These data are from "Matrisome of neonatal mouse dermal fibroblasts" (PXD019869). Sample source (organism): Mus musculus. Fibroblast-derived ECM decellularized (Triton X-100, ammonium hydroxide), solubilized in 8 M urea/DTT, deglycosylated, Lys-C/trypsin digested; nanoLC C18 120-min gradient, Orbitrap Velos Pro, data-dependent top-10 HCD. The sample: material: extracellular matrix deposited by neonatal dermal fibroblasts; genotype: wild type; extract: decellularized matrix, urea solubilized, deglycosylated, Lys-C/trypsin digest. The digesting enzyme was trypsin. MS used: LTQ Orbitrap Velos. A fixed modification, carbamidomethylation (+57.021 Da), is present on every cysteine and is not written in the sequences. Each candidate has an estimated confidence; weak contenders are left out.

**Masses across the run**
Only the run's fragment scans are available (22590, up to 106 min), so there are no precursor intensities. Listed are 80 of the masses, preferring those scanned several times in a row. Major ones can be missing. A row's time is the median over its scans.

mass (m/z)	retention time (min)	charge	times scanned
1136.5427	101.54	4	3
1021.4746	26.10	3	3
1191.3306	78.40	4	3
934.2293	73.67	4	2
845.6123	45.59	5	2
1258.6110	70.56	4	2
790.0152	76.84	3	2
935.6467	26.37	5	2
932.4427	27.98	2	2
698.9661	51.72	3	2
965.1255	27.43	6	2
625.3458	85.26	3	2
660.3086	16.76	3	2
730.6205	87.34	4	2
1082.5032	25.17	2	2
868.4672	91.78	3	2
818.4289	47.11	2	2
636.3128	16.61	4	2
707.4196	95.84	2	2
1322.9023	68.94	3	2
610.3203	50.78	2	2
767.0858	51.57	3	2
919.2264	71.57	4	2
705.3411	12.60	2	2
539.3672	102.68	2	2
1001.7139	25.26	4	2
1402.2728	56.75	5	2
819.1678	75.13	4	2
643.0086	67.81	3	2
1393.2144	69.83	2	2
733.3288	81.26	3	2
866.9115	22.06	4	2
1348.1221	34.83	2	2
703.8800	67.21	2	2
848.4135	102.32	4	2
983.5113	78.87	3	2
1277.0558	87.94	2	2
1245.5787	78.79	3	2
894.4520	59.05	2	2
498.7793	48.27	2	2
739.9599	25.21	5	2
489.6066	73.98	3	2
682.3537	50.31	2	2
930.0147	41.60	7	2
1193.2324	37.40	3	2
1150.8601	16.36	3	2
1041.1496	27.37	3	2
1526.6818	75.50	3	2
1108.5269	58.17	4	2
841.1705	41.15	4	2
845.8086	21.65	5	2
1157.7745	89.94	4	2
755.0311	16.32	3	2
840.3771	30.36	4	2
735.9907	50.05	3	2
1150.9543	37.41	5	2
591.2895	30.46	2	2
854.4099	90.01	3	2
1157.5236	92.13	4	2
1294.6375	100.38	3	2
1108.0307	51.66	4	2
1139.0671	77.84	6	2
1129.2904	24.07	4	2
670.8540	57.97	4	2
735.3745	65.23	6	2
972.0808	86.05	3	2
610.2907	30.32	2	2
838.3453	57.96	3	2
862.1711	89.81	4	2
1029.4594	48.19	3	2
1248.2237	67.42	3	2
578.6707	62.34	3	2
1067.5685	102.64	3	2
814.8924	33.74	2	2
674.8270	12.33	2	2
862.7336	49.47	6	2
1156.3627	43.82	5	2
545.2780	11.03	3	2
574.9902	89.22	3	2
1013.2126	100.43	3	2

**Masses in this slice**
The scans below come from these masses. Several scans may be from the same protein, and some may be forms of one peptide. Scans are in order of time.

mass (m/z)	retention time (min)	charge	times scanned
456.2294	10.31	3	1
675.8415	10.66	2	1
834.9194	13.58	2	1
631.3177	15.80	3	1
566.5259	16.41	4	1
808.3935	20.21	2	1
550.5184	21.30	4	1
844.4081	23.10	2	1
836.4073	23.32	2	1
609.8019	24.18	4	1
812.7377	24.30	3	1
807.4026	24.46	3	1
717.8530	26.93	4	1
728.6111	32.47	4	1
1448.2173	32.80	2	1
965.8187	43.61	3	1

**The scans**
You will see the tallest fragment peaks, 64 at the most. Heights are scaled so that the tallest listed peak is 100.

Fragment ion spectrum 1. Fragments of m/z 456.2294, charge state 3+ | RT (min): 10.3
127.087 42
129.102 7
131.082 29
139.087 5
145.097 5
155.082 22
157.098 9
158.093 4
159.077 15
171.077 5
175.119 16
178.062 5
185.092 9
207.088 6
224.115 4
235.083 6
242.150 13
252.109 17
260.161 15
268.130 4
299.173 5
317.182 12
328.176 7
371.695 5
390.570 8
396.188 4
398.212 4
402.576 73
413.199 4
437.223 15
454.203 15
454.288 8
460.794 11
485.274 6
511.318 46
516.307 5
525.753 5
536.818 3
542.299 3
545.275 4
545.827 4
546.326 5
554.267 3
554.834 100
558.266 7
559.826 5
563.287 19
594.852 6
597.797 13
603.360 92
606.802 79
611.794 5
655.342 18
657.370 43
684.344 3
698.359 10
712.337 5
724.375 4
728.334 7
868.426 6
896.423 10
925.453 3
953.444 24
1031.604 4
Assignments:
260.161 → y(2)
317.182 → y(3)
485.274 → y(5)
542.299 → y(6)
655.342 → y(7)
328.176 → y(7)(2+)
563.287 → y(12)(2+)
606.802 → y(13)(2+)
437.223 → y(14)(3+)
155.082 → b(2)
712.337 → b(8)
413.199 → b(9)(2+)
525.753 → b(12)(2+)
554.267 → b(13)(2+)
129.102 → y(1)-H2O
242.150 → y(2)-H2O
299.173 → y(3)-H2O
597.797 → y(13)-H2O(2+)
127.087 → a(2)
684.344 → a(8)
268.130 → internal-P(ox)GP
396.188 → internal-P(ox)GPAG
Putative IDs:
1. GPSGERGAP(ox)GPAGP(ox)K - 75%

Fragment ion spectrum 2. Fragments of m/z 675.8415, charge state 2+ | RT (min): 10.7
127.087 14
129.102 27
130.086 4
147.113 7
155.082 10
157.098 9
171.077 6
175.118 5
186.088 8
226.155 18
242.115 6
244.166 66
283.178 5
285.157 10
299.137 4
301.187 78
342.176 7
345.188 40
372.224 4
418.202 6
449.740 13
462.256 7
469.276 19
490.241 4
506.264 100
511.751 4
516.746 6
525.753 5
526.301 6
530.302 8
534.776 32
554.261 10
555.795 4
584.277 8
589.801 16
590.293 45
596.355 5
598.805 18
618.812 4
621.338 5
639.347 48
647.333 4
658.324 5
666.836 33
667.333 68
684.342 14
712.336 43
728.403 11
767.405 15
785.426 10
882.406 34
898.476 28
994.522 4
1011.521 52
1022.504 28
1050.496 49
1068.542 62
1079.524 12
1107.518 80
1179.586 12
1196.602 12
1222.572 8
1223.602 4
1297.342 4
Assignments:
147.113 → y(1)
244.166 → y(2)
301.187 → y(3)
372.224 → y(4)
469.276 → y(5)
526.301 → y(6)
639.347 → y(7)
767.405 → y(9)
462.256 → y(10)(2+)
1196.602 → y(13)
598.805 → y(13)(2+)
647.333 → y(14)(2+)
155.082 → b(2)
242.115 → b(3)
299.137 → b(4)
584.277 → b(6)
712.336 → b(8)
882.406 → b(10)
1050.496 → b(12)
525.753 → b(12)(2+)
1107.518 → b(13)
554.261 → b(13)(2+)
129.102 → y(1)-H2O
130.086 → y(1)-NH3
226.155 → y(2)-H2O
283.178 → y(3)-H2O
1179.586 → y(13)-NH3
589.801 → y(13)-H2O(2+)
590.293 → y(13)-NH3(2+)
516.746 → b(12)-H2O(2+)
127.087 → a(2)
684.342 → a(8)
1022.504 → a(12)
1079.524 → a(13)
666.836 → precursor-H2O(2+)
667.333 → precursor-NH3(2+)
171.077 → internal-P(ox)G
Putative IDs:
1. GPSGERGAP(ox)GPAGPK - 90%

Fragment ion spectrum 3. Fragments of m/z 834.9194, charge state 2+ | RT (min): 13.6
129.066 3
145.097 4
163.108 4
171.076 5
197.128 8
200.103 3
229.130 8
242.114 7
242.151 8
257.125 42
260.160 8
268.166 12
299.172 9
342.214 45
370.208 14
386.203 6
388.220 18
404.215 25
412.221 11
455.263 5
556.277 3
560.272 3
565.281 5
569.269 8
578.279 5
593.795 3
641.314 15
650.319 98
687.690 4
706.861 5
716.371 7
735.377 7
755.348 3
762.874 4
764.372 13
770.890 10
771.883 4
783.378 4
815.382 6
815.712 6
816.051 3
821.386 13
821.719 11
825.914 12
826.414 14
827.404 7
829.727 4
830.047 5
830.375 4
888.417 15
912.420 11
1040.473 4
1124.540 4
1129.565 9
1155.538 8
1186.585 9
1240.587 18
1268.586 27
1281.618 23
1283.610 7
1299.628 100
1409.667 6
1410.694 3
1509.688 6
Assignments:
260.160 → y(2)
388.220 → y(4)
560.272 → y(6)
716.371 → y(7)
888.417 → y(9)
1129.565 → y(11)
565.281 → y(11)(2+)
1186.585 → y(12)
593.795 → y(12)(2+)
1299.628 → y(13)
650.319 → y(13)(2+)
706.861 → y(14)(2+)
735.377 → y(15)(2+)
770.890 → y(16)(2+)
129.066 → b(2)
200.103 → b(3)
257.125 → b(4)
370.208 → b(5)
1281.618 → b(14)
641.314 → b(14)(2+)
1409.667 → b(16)
242.151 → y(2)-H2O
299.172 → y(3)-H2O
556.277 → y(11)-H2O(2+)
229.130 → a(4)
342.214 → a(5)
825.914 → precursor-H2O(2+)
826.414 → precursor-NH3(2+)
171.076 → internal-P(ox)G
242.114 → internal-AGP(ox)
412.221 → internal-P(ox)GP(ox)K
Putative IDs:
1. GAAGLP(ox)GP(ox)KGDRGDAGP(ox)K - 75%

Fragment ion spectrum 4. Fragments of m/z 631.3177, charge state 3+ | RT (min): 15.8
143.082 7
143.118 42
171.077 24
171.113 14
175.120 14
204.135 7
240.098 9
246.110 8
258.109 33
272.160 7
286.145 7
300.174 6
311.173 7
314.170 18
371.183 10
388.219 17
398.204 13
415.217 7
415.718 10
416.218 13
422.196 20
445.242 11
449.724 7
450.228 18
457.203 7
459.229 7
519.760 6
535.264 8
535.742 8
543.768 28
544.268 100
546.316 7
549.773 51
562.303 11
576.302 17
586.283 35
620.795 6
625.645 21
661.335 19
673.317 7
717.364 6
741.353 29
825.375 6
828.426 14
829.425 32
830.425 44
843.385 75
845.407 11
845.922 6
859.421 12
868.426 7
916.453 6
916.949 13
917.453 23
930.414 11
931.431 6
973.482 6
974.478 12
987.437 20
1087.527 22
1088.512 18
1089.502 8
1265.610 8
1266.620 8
Assignments:
175.120 → y(1)
286.145 → y(5)(2+)
741.353 → y(7)
371.183 → y(7)(2+)
1265.610 → y(13)
868.426 → y(18)(2+)
314.170 → b(6)(2+)
519.760 → b(11)(2+)
576.302 → b(12)(2+)
661.335 → b(14)(2+)
859.421 → b(18)(2+)
457.203 → y(4)-NH3
625.645 → precursor-NH3(3+)
1266.620 → y(13) iso1
Putative IDs:
1. RGARGEP(ox)GPSGLP(ox)GPP(ox)GER - 35%

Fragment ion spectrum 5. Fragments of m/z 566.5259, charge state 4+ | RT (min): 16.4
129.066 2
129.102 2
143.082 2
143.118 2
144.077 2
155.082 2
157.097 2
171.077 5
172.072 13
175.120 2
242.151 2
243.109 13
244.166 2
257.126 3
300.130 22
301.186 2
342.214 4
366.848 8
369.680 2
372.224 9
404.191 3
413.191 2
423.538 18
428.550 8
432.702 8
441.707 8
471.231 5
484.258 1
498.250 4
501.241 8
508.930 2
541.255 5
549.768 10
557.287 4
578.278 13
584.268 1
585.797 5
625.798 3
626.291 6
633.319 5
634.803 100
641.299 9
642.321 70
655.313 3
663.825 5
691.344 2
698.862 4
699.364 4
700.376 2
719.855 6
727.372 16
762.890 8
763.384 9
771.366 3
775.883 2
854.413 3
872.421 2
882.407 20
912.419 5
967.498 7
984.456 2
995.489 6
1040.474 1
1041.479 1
Assignments:
175.120 → y(1)
501.241 → y(10)(2+)
549.768 → y(11)(2+)
366.848 → y(11)(3+)
578.278 → y(12)(2+)
634.803 → y(13)(2+)
423.538 → y(13)(3+)
691.344 → y(14)(2+)
719.855 → y(15)(2+)
129.066 → b(2)
471.231 → b(5)
641.299 → b(7)
369.680 → b(8)(2+)
882.407 → b(10)
441.707 → b(10)(2+)
995.489 → b(11)
498.250 → b(11)(2+)
984.456 → y(10)-NH3
541.255 → y(11)-NH3(2+)
625.798 → y(13)-H2O(2+)
626.291 → y(13)-NH3(2+)
404.191 → b(9)-H2O(2+)
432.702 → b(10)-H2O(2+)
854.413 → a(10)
967.498 → a(11)
143.082 → internal-P(ox)G-CO
155.082 → internal-GP
171.077 → internal-P(ox)G
Putative IDs:
1. GARGEP(ox)GPSGLP(ox)GPP(ox)GERGGP(ox)GSR - 75%

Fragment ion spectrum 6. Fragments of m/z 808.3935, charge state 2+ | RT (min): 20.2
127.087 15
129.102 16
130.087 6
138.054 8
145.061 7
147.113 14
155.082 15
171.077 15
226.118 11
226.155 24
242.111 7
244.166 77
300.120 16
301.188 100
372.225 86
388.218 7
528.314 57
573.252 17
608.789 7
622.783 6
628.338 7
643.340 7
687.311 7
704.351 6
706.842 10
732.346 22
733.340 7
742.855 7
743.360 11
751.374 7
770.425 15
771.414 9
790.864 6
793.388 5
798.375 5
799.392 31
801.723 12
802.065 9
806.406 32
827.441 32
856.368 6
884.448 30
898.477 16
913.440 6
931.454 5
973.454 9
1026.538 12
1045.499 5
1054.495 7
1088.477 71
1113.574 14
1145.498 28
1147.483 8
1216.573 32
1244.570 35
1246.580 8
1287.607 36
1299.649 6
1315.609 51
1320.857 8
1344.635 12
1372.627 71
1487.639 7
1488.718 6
Assignments:
147.113 → y(1)
244.166 → y(2)
301.188 → y(3)
372.225 → y(4)
528.314 → y(6)
643.340 → y(7)
884.448 → y(10)
751.374 → y(16)(2+)
732.346 → b(8)
973.454 → b(11)
1088.477 → b(12)
1145.498 → b(13)
573.252 → b(13)(2+)
1244.570 → b(14)
622.783 → b(14)(2+)
1315.609 → b(15)
1372.627 → b(16)
129.102 → y(1)-H2O
130.087 → y(1)-NH3
226.155 → y(2)-H2O
742.855 → y(16)-NH3(2+)
704.351 → a(8)
1216.573 → a(14)
1287.607 → a(15)
1344.635 → a(16)
799.392 → precursor-H2O(2+)
127.087 → internal-GP-CO
145.061 → internal-GS
155.082 → internal-GP
171.077 → internal-GP(ox)
226.118 → internal-AGP
242.111 → internal-P(ox)GA
743.360 → y(16)-NH3(2+) iso1
Putative IDs:
1. GGP(ox)GSRGFP(ox)GADGVAGPK - 65%

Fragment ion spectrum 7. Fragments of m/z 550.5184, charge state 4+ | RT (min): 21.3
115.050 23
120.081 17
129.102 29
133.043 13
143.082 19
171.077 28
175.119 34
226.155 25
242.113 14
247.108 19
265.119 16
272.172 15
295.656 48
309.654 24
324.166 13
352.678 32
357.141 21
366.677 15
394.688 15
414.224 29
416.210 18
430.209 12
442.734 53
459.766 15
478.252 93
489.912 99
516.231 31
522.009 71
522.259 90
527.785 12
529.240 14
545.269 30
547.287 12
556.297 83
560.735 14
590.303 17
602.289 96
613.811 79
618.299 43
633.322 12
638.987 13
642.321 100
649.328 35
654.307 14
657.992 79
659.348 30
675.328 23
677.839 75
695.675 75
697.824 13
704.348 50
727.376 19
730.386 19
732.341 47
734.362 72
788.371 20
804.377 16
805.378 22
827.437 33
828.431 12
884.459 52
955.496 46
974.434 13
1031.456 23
Assignments:
175.119 → y(1)
545.269 → y(5)
602.289 → y(6)
730.386 → y(7)
827.437 → y(8)
414.224 → y(8)(2+)
884.459 → y(9)
442.734 → y(9)(2+)
955.496 → y(10)
478.252 → y(10)(2+)
527.785 → y(11)(2+)
556.297 → y(12)(2+)
613.811 → y(13)(2+)
649.328 → y(14)(2+)
677.839 → y(15)(2+)
734.362 → y(16)(2+)
489.912 → y(16)(3+)
638.987 → y(20)(3+)
657.992 → y(21)(3+)
695.675 → y(22)(3+)
522.009 → y(22)(4+)
115.050 → b(2)
732.341 → b(8)
366.677 → b(8)(2+)
430.209 → y(4)-H2O
547.287 → y(12)-H2O(2+)
704.348 → a(8)
143.082 → internal-GP(ox)-CO
171.077 → internal-GP(ox)
226.155 → internal-PK
242.113 → internal-P(ox)GA
357.141 → internal-P(ox)GAD
618.299 → internal-P(ox)GSRGF
120.081 → imm. F
522.259 → y(22)(4+) iso1
Putative IDs:
1. GGP(ox)GSRGFP(ox)GADGVAGPKGPSGER - 80%

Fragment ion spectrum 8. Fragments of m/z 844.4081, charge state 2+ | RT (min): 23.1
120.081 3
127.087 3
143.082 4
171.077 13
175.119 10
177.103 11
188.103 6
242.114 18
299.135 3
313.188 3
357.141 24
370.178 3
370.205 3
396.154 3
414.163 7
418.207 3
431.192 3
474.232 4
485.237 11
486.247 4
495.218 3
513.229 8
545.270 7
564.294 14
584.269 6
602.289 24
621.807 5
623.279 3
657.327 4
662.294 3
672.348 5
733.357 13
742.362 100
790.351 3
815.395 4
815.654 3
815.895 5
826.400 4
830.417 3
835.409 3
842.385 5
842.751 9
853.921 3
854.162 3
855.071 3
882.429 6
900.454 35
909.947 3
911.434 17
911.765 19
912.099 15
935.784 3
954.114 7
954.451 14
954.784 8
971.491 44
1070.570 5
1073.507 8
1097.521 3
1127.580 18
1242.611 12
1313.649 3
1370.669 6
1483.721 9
Assignments:
175.119 → y(1)
545.270 → y(5)
602.289 → y(6)
900.454 → y(9)
971.491 → y(10)
486.247 → y(10)(2+)
1070.570 → y(11)
1127.580 → y(12)
564.294 → y(12)(2+)
1242.611 → y(13)
621.807 → y(13)(2+)
1313.649 → y(14)
657.327 → y(14)(2+)
1370.669 → y(15)
1483.721 → y(16)
742.362 → y(16)(2+)
815.895 → y(17)(2+)
431.192 → y(4)-NH3
826.400 → y(8)-NH3
733.357 → y(16)-H2O(2+)
177.103 → a(2)
835.409 → precursor-H2O(2+)
143.082 → internal-P(ox)G-CO
171.077 → internal-P(ox)G
242.114 → internal-P(ox)GA
299.135 → internal-GPSG
357.141 → internal-P(ox)GAD
414.163 → internal-P(ox)GADG
513.229 → internal-P(ox)GADGV
120.081 → imm. F
Putative IDs:
1. GFP(ox)GADGVAGP(ox)KGPSGER - 75%

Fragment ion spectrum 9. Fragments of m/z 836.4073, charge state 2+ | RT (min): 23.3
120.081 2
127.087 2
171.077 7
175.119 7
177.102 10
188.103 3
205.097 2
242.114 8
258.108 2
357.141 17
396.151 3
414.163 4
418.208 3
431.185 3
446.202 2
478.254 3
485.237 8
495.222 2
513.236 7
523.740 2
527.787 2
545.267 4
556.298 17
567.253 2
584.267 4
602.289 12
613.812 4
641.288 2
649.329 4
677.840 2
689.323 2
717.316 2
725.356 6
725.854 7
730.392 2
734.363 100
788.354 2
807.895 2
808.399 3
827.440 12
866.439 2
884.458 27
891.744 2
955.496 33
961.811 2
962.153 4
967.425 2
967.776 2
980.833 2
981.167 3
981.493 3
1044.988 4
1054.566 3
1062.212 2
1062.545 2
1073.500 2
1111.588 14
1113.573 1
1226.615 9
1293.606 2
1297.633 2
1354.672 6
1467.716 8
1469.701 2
Assignments:
175.119 → y(1)
545.267 → y(5)
602.289 → y(6)
730.392 → y(7)
827.440 → y(8)
884.458 → y(9)
955.496 → y(10)
478.254 → y(10)(2+)
1054.566 → y(11)
527.787 → y(11)(2+)
1111.588 → y(12)
556.298 → y(12)(2+)
1226.615 → y(13)
613.812 → y(13)(2+)
649.329 → y(14)(2+)
1354.672 → y(15)
677.840 → y(15)(2+)
1467.716 → y(16)
734.363 → y(16)(2+)
807.895 → y(17)(2+)
205.097 → b(2)
446.202 → b(5)
717.316 → b(8)
788.354 → b(9)
431.185 → y(4)-NH3
866.439 → y(9)-H2O
725.356 → y(16)-H2O(2+)
725.854 → y(16)-NH3(2+)
177.102 → a(2)
418.208 → a(5)
689.323 → a(8)
171.077 → internal-P(ox)G
242.114 → internal-P(ox)GA
357.141 → internal-P(ox)GAD
414.163 → internal-P(ox)GADG
120.081 → imm. F
808.399 → y(17)(2+) iso1
Putative IDs:
1. GFP(ox)GADGVAGPKGPSGER - 90%

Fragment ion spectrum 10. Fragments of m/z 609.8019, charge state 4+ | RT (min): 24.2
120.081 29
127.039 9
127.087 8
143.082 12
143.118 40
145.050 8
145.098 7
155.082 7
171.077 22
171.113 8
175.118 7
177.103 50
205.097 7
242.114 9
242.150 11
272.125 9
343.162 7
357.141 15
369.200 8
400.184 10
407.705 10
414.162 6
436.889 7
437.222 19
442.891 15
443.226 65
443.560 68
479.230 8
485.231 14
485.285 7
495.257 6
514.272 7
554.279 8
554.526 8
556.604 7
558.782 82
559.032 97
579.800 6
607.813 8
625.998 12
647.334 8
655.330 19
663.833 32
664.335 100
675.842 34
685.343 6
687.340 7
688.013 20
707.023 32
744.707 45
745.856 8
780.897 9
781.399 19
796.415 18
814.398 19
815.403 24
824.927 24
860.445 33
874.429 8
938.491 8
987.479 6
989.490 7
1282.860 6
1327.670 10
Assignments:
647.334 → y(14)(2+)
675.842 → y(15)(2+)
796.415 → y(17)(2+)
824.927 → y(18)(2+)
860.445 → y(19)(2+)
938.491 → y(21)(2+)
625.998 → y(21)(3+)
664.335 → y(22)(3+)
688.013 → y(23)(3+)
707.023 → y(24)(3+)
744.707 → y(25)(3+)
558.782 → y(25)(4+)
205.097 → b(2)
987.479 → y(22)-NH3(2+)
177.103 → a(2)
242.114 → internal-P(ox)GA
272.125 → internal-DGV
343.162 → internal-ADGV
357.141 → internal-P(ox)GAD
414.162 → internal-P(ox)GADG
120.081 → imm. F
559.032 → y(25)(4+) iso1
Putative IDs:
1. GFP(ox)GADGVAGP(ox)KGPSGERGAP(ox)GPAGPK - 15%
2. GFP(ox)GADGVAGP(ox)KGPSGERGAPGPAGP(ox)K - 10%
3. GFP(ox)GADGVAGPKGPSGERGAP(ox)GPAGP(ox)K - 5%
Same sequence; the site is what is uncertain.

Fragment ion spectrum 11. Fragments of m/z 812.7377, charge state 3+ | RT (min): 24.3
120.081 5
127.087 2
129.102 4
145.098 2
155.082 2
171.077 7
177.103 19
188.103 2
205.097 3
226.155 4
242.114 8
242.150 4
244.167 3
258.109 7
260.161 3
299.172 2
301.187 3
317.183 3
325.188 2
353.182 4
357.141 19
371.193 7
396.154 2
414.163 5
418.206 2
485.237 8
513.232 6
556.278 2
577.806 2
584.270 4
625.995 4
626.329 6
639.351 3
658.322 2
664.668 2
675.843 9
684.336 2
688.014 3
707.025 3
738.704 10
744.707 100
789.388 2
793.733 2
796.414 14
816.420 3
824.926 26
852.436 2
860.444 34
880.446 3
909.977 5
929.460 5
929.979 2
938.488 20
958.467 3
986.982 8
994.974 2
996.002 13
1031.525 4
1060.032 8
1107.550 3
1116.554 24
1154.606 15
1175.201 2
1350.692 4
Assignments:
244.167 → y(2)
301.187 → y(3)
639.351 → y(7)
675.843 → y(15)(2+)
796.414 → y(17)(2+)
824.926 → y(18)(2+)
860.444 → y(19)(2+)
909.977 → y(20)(2+)
938.488 → y(21)(2+)
996.002 → y(22)(2+)
1031.525 → y(23)(2+)
1060.032 → y(24)(2+)
707.025 → y(24)(3+)
1116.554 → y(25)(2+)
744.707 → y(25)(3+)
793.733 → y(26)(3+)
205.097 → b(2)
129.102 → y(1)-H2O
226.155 → y(2)-H2O
816.420 → y(18)-NH3(2+)
929.979 → y(21)-NH3(2+)
1107.550 → y(25)-H2O(2+)
177.103 → a(2)
127.087 → internal-GP-CO
155.082 → internal-GP
171.077 → internal-P(ox)G
242.114 → internal-P(ox)GA
242.150 → internal-P(ox)K
299.172 → internal-GP(ox)K
357.141 → internal-P(ox)GAD
414.163 → internal-P(ox)GADG
513.232 → internal-P(ox)GADGV
120.081 → imm. F
Putative IDs:
1. GFP(ox)GADGVAGP(ox)KGPSGERGAP(ox)GPAGPK - 50%
2. GFP(ox)GADGVAGP(ox)KGPSGERGAPGPAGP(ox)K - 20%
Same sequence; the site is what is uncertain.

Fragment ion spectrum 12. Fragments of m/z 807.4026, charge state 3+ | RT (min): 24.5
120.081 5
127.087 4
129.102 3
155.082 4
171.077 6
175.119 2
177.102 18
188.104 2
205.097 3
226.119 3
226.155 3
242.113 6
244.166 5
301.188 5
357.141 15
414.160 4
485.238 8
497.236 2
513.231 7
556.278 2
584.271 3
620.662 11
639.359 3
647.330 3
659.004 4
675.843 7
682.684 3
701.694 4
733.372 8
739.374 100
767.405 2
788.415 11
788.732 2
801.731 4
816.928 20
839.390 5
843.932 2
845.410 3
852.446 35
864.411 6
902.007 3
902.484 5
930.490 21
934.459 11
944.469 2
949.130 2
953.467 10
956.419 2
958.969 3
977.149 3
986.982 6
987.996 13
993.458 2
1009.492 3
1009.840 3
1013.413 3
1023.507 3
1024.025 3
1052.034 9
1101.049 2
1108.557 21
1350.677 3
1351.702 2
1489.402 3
Against scan 9, the neutral mass is about 748.39 Da heavier. The peaks in common include scan 9's b(2). Shifted by that mass, divided by the ion's charge: scan 9's y(6) to 1350.677 (y(15) here), y(10)(2+) to 852.446 (y(19)(2+) here), y(12)(2+) to 930.490 (y(21)(2+) here), y(13)(2+) to 987.996 (y(22)(2+) here), y(15)(2+) to 1052.034 (y(24)(2+) here).
Assignments:
244.166 → y(2)
301.188 → y(3)
767.405 → y(9)
647.330 → y(14)(2+)
1350.677 → y(15)
675.843 → y(15)(2+)
788.415 → y(17)(2+)
816.928 → y(18)(2+)
852.446 → y(19)(2+)
930.490 → y(21)(2+)
987.996 → y(22)(2+)
1052.034 → y(24)(2+)
701.694 → y(24)(3+)
1108.557 → y(25)(2+)
739.374 → y(25)(3+)
205.097 → b(2)
129.102 → y(1)-H2O
226.155 → y(2)-H2O
843.932 → y(19)-NH3(2+)
177.102 → a(2)
801.731 → precursor-NH3(3+)
226.119 → internal-AGP
242.113 → internal-P(ox)GA
357.141 → internal-P(ox)GAD
414.160 → internal-P(ox)GADG
513.231 → internal-P(ox)GADGV
120.081 → imm. F
Putative IDs:
1. GFP(ox)GADGVAGPKGPSGERGAP(ox)GPAGPK - 70%

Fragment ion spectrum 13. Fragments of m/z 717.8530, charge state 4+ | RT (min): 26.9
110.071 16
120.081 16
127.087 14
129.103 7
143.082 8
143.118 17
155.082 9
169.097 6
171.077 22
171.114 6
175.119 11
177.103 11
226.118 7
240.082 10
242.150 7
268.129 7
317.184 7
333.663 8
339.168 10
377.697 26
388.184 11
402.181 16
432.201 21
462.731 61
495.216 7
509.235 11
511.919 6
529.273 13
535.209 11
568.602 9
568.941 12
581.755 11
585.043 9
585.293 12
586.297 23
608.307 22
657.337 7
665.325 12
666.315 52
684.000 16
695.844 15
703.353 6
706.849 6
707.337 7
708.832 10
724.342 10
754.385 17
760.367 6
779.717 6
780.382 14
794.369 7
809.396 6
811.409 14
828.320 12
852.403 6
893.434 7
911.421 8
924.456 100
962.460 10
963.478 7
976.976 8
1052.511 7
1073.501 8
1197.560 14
Assignments:
175.119 → y(1)
529.273 → y(5)
586.297 → y(6)
657.337 → y(7)
754.385 → y(8)
377.697 → y(8)(2+)
811.409 → y(9)
924.456 → y(10)
462.731 → y(10)(2+)
1052.511 → y(12)
171.114 → b(2)
608.307 → b(7)
809.396 → b(19)(2+)
143.118 → a(2)
226.118 → internal-GPA
268.129 → internal-P(ox)GP
339.168 → internal-PP(ox)GA
509.235 → internal-P(ox)GPP(ox)GA
Putative IDs:
1. GLP(ox)GPP(ox)GAVGPAGKDGEAGAQGAP(ox)GPAGPAGER - 30%

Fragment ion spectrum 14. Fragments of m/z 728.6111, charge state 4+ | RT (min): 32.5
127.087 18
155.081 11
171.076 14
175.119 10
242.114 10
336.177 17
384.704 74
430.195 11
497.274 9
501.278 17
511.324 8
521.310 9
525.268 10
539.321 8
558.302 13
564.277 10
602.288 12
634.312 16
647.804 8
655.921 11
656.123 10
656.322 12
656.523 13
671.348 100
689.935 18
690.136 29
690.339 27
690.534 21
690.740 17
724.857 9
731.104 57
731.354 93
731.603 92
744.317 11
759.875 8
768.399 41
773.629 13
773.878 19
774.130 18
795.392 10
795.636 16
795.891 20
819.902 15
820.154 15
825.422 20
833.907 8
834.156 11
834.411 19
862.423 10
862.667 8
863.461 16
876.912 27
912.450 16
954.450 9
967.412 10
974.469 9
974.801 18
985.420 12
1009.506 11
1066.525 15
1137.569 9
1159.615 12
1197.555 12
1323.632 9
Assignments:
175.119 → y(1)
501.278 → y(5)
558.302 → y(6)
671.348 → y(7)
336.177 → y(7)(2+)
768.399 → y(8)
384.704 → y(8)(2+)
825.422 → y(9)
912.450 → y(10)
1009.506 → y(11)
1066.525 → y(12)
1137.569 → y(13)
1323.632 → y(15)
539.321 → b(6)
863.461 → b(10)
521.310 → b(6)-H2O
1197.555 → b(28)-NH3(2+)
511.324 → a(6)
242.114 → internal-GP(ox)A
430.195 → internal-DKGE
Putative IDs:
1. GLTGPIGPP(ox)GP(ox)AGAP(ox)GDKGEAGPSGPP(ox)GPTGAR - 25%
2. GLTGPIGP(ox)P(ox)GPAGAP(ox)GDKGEAGPSGPP(ox)GPTGAR - 10%
Same sequence; the site is what is uncertain.

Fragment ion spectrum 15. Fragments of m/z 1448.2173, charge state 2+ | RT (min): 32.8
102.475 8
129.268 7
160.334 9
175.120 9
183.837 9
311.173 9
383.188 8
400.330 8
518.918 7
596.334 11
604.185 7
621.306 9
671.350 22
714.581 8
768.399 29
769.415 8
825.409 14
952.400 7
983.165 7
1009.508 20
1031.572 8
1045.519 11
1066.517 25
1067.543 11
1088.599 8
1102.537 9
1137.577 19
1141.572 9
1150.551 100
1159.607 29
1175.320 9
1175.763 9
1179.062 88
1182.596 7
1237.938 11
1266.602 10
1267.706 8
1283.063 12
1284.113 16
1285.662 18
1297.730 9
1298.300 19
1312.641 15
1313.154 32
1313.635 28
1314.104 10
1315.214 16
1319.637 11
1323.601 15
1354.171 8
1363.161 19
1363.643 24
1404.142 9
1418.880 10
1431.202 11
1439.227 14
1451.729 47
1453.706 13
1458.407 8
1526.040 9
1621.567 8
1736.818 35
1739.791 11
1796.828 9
Assignments:
175.120 → y(1)
671.350 → y(7)
768.399 → y(8)
825.409 → y(9)
1009.508 → y(11)
1066.517 → y(12)
1137.577 → y(13)
1266.602 → y(14)
1451.729 → y(16)
1736.818 → y(19)
1045.519 → y(24)(2+)
1150.551 → y(26)(2+)
1179.062 → y(27)(2+)
1284.113 → y(29)(2+)
1312.641 → y(30)(2+)
1363.161 → y(31)(2+)
596.334 → b(7)
1031.572 → b(12)
1159.607 → b(14)
1354.171 → y(31)-H2O(2+)
311.173 → b(4)-H2O
1439.227 → precursor-H2O(2+)
Putative IDs:
1. GLTGPIGPP(ox)GPAGAP(ox)GDKGEAGPSGPP(ox)GPTGAR - 60%

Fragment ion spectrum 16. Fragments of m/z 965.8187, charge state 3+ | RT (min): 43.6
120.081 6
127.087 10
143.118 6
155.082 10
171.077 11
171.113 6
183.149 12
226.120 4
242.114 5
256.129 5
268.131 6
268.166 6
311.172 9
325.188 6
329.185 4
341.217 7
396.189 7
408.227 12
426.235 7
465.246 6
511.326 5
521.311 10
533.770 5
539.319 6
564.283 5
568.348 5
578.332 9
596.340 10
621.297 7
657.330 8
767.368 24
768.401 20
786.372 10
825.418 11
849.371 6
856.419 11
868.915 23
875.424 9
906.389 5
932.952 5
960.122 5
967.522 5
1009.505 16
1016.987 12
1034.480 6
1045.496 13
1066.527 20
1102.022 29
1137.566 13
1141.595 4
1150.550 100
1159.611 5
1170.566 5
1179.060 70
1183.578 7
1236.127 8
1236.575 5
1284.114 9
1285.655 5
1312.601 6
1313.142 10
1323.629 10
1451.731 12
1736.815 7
Assignments:
768.401 → y(8)
825.418 → y(9)
1009.505 → y(11)
1066.527 → y(12)
533.770 → y(12)(2+)
1137.566 → y(13)
1323.629 → y(15)
1451.731 → y(16)
1736.815 → y(19)
868.915 → y(19)(2+)
932.952 → y(21)(2+)
1016.987 → y(23)(2+)
1045.496 → y(24)(2+)
1102.022 → y(25)(2+)
1150.550 → y(26)(2+)
1179.060 → y(27)(2+)
875.424 → y(30)(3+)
171.113 → b(2)
329.185 → b(4)
426.235 → b(5)
539.319 → b(6)
596.340 → b(7)
1159.611 → b(14)
311.172 → b(4)-H2O
408.227 → b(5)-H2O
521.311 → b(6)-H2O
578.332 → b(7)-H2O
1141.595 → b(14)-H2O
143.118 → a(2)
511.326 → a(6)
568.348 → a(7)
127.087 → internal-GP-CO
155.082 → internal-GP
171.077 → internal-P(ox)G
226.120 → internal-GPA
242.114 → internal-GAP(ox)
256.129 → internal-TGP
268.131 → internal-GPP(ox)
268.166 → internal-GPI
325.188 → internal-GPIG
396.189 → internal-P(ox)GPAG
Putative IDs:
1. GLTGPIGPP(ox)GPAGAP(ox)GDKGEAGPSGPP(ox)GPTGAR - 65%

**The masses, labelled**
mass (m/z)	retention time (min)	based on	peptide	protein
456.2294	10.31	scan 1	GPSGERGAP(ox)GPAGP(ox)K (uncertain)	Col1a1, if the peptide is right
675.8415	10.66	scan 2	GPSGERGAP(ox)GPAGPK	Col1a1
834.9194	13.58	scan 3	GAAGLP(ox)GP(ox)KGDRGDAGP(ox)K (uncertain)	Col1a1, if the peptide is right
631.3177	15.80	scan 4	RGARGEP(ox)GPSGLP(ox)GPP(ox)GER (only a guess)	Col1a1, if the peptide is right
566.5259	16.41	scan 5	GARGEP(ox)GPSGLP(ox)GPP(ox)GERGGP(ox)GSR (uncertain)	Col1a1, if the peptide is right
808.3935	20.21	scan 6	GGP(ox)GSRGFP(ox)GADGVAGPK (uncertain)	Col1a1, if the peptide is right
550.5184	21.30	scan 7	GGP(ox)GSRGFP(ox)GADGVAGPKGPSGER (uncertain)	Col1a1, if the peptide is right
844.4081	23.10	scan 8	GFP(ox)GADGVAGP(ox)KGPSGER (uncertain)	Col1a1, if the peptide is right
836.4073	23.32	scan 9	GFP(ox)GADGVAGPKGPSGER	Col1a1
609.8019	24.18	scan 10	GFP(ox)GADGVAGP(ox)KGPSGERGAP(ox)GPAGPK (only a guess)	Col1a1, if the peptide is right
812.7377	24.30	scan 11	GFP(ox)GADGVAGP(ox)KGPSGERGAP(ox)GPAGPK (only a guess)	Col1a1, if the peptide is right
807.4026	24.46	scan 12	GFP(ox)GADGVAGPKGPSGERGAP(ox)GPAGPK (uncertain)	Col1a1, if the peptide is right
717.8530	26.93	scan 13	GLP(ox)GPP(ox)GAVGPAGKDGEAGAQGAP(ox)GPAGPAGER (only a guess)	Col1a1, if the peptide is right
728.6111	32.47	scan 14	GLTGPIGPP(ox)GP(ox)AGAP(ox)GDKGEAGPSGPP(ox)GPTGAR (only a guess)	Col1a1, if the peptide is right
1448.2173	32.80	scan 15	GLTGPIGPP(ox)GPAGAP(ox)GDKGEAGPSGPP(ox)GPTGAR (uncertain)	Col1a1, if the peptide is right
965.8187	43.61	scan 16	GLTGPIGPP(ox)GPAGAP(ox)GDKGEAGPSGPP(ox)GPTGAR (uncertain)	Col1a1, if the peptide is right

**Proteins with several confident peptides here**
- Scans 2 and 9: 2 peptides of Collagen alpha-1(I) chain (Col1a1, P11087). These scans cover residues 483-509 of its 1453 residues. Scans 1, 3, 4, 5, 6, 7, 8, 10, 11, 12, 13, 14, 15 and 16 may belong here too.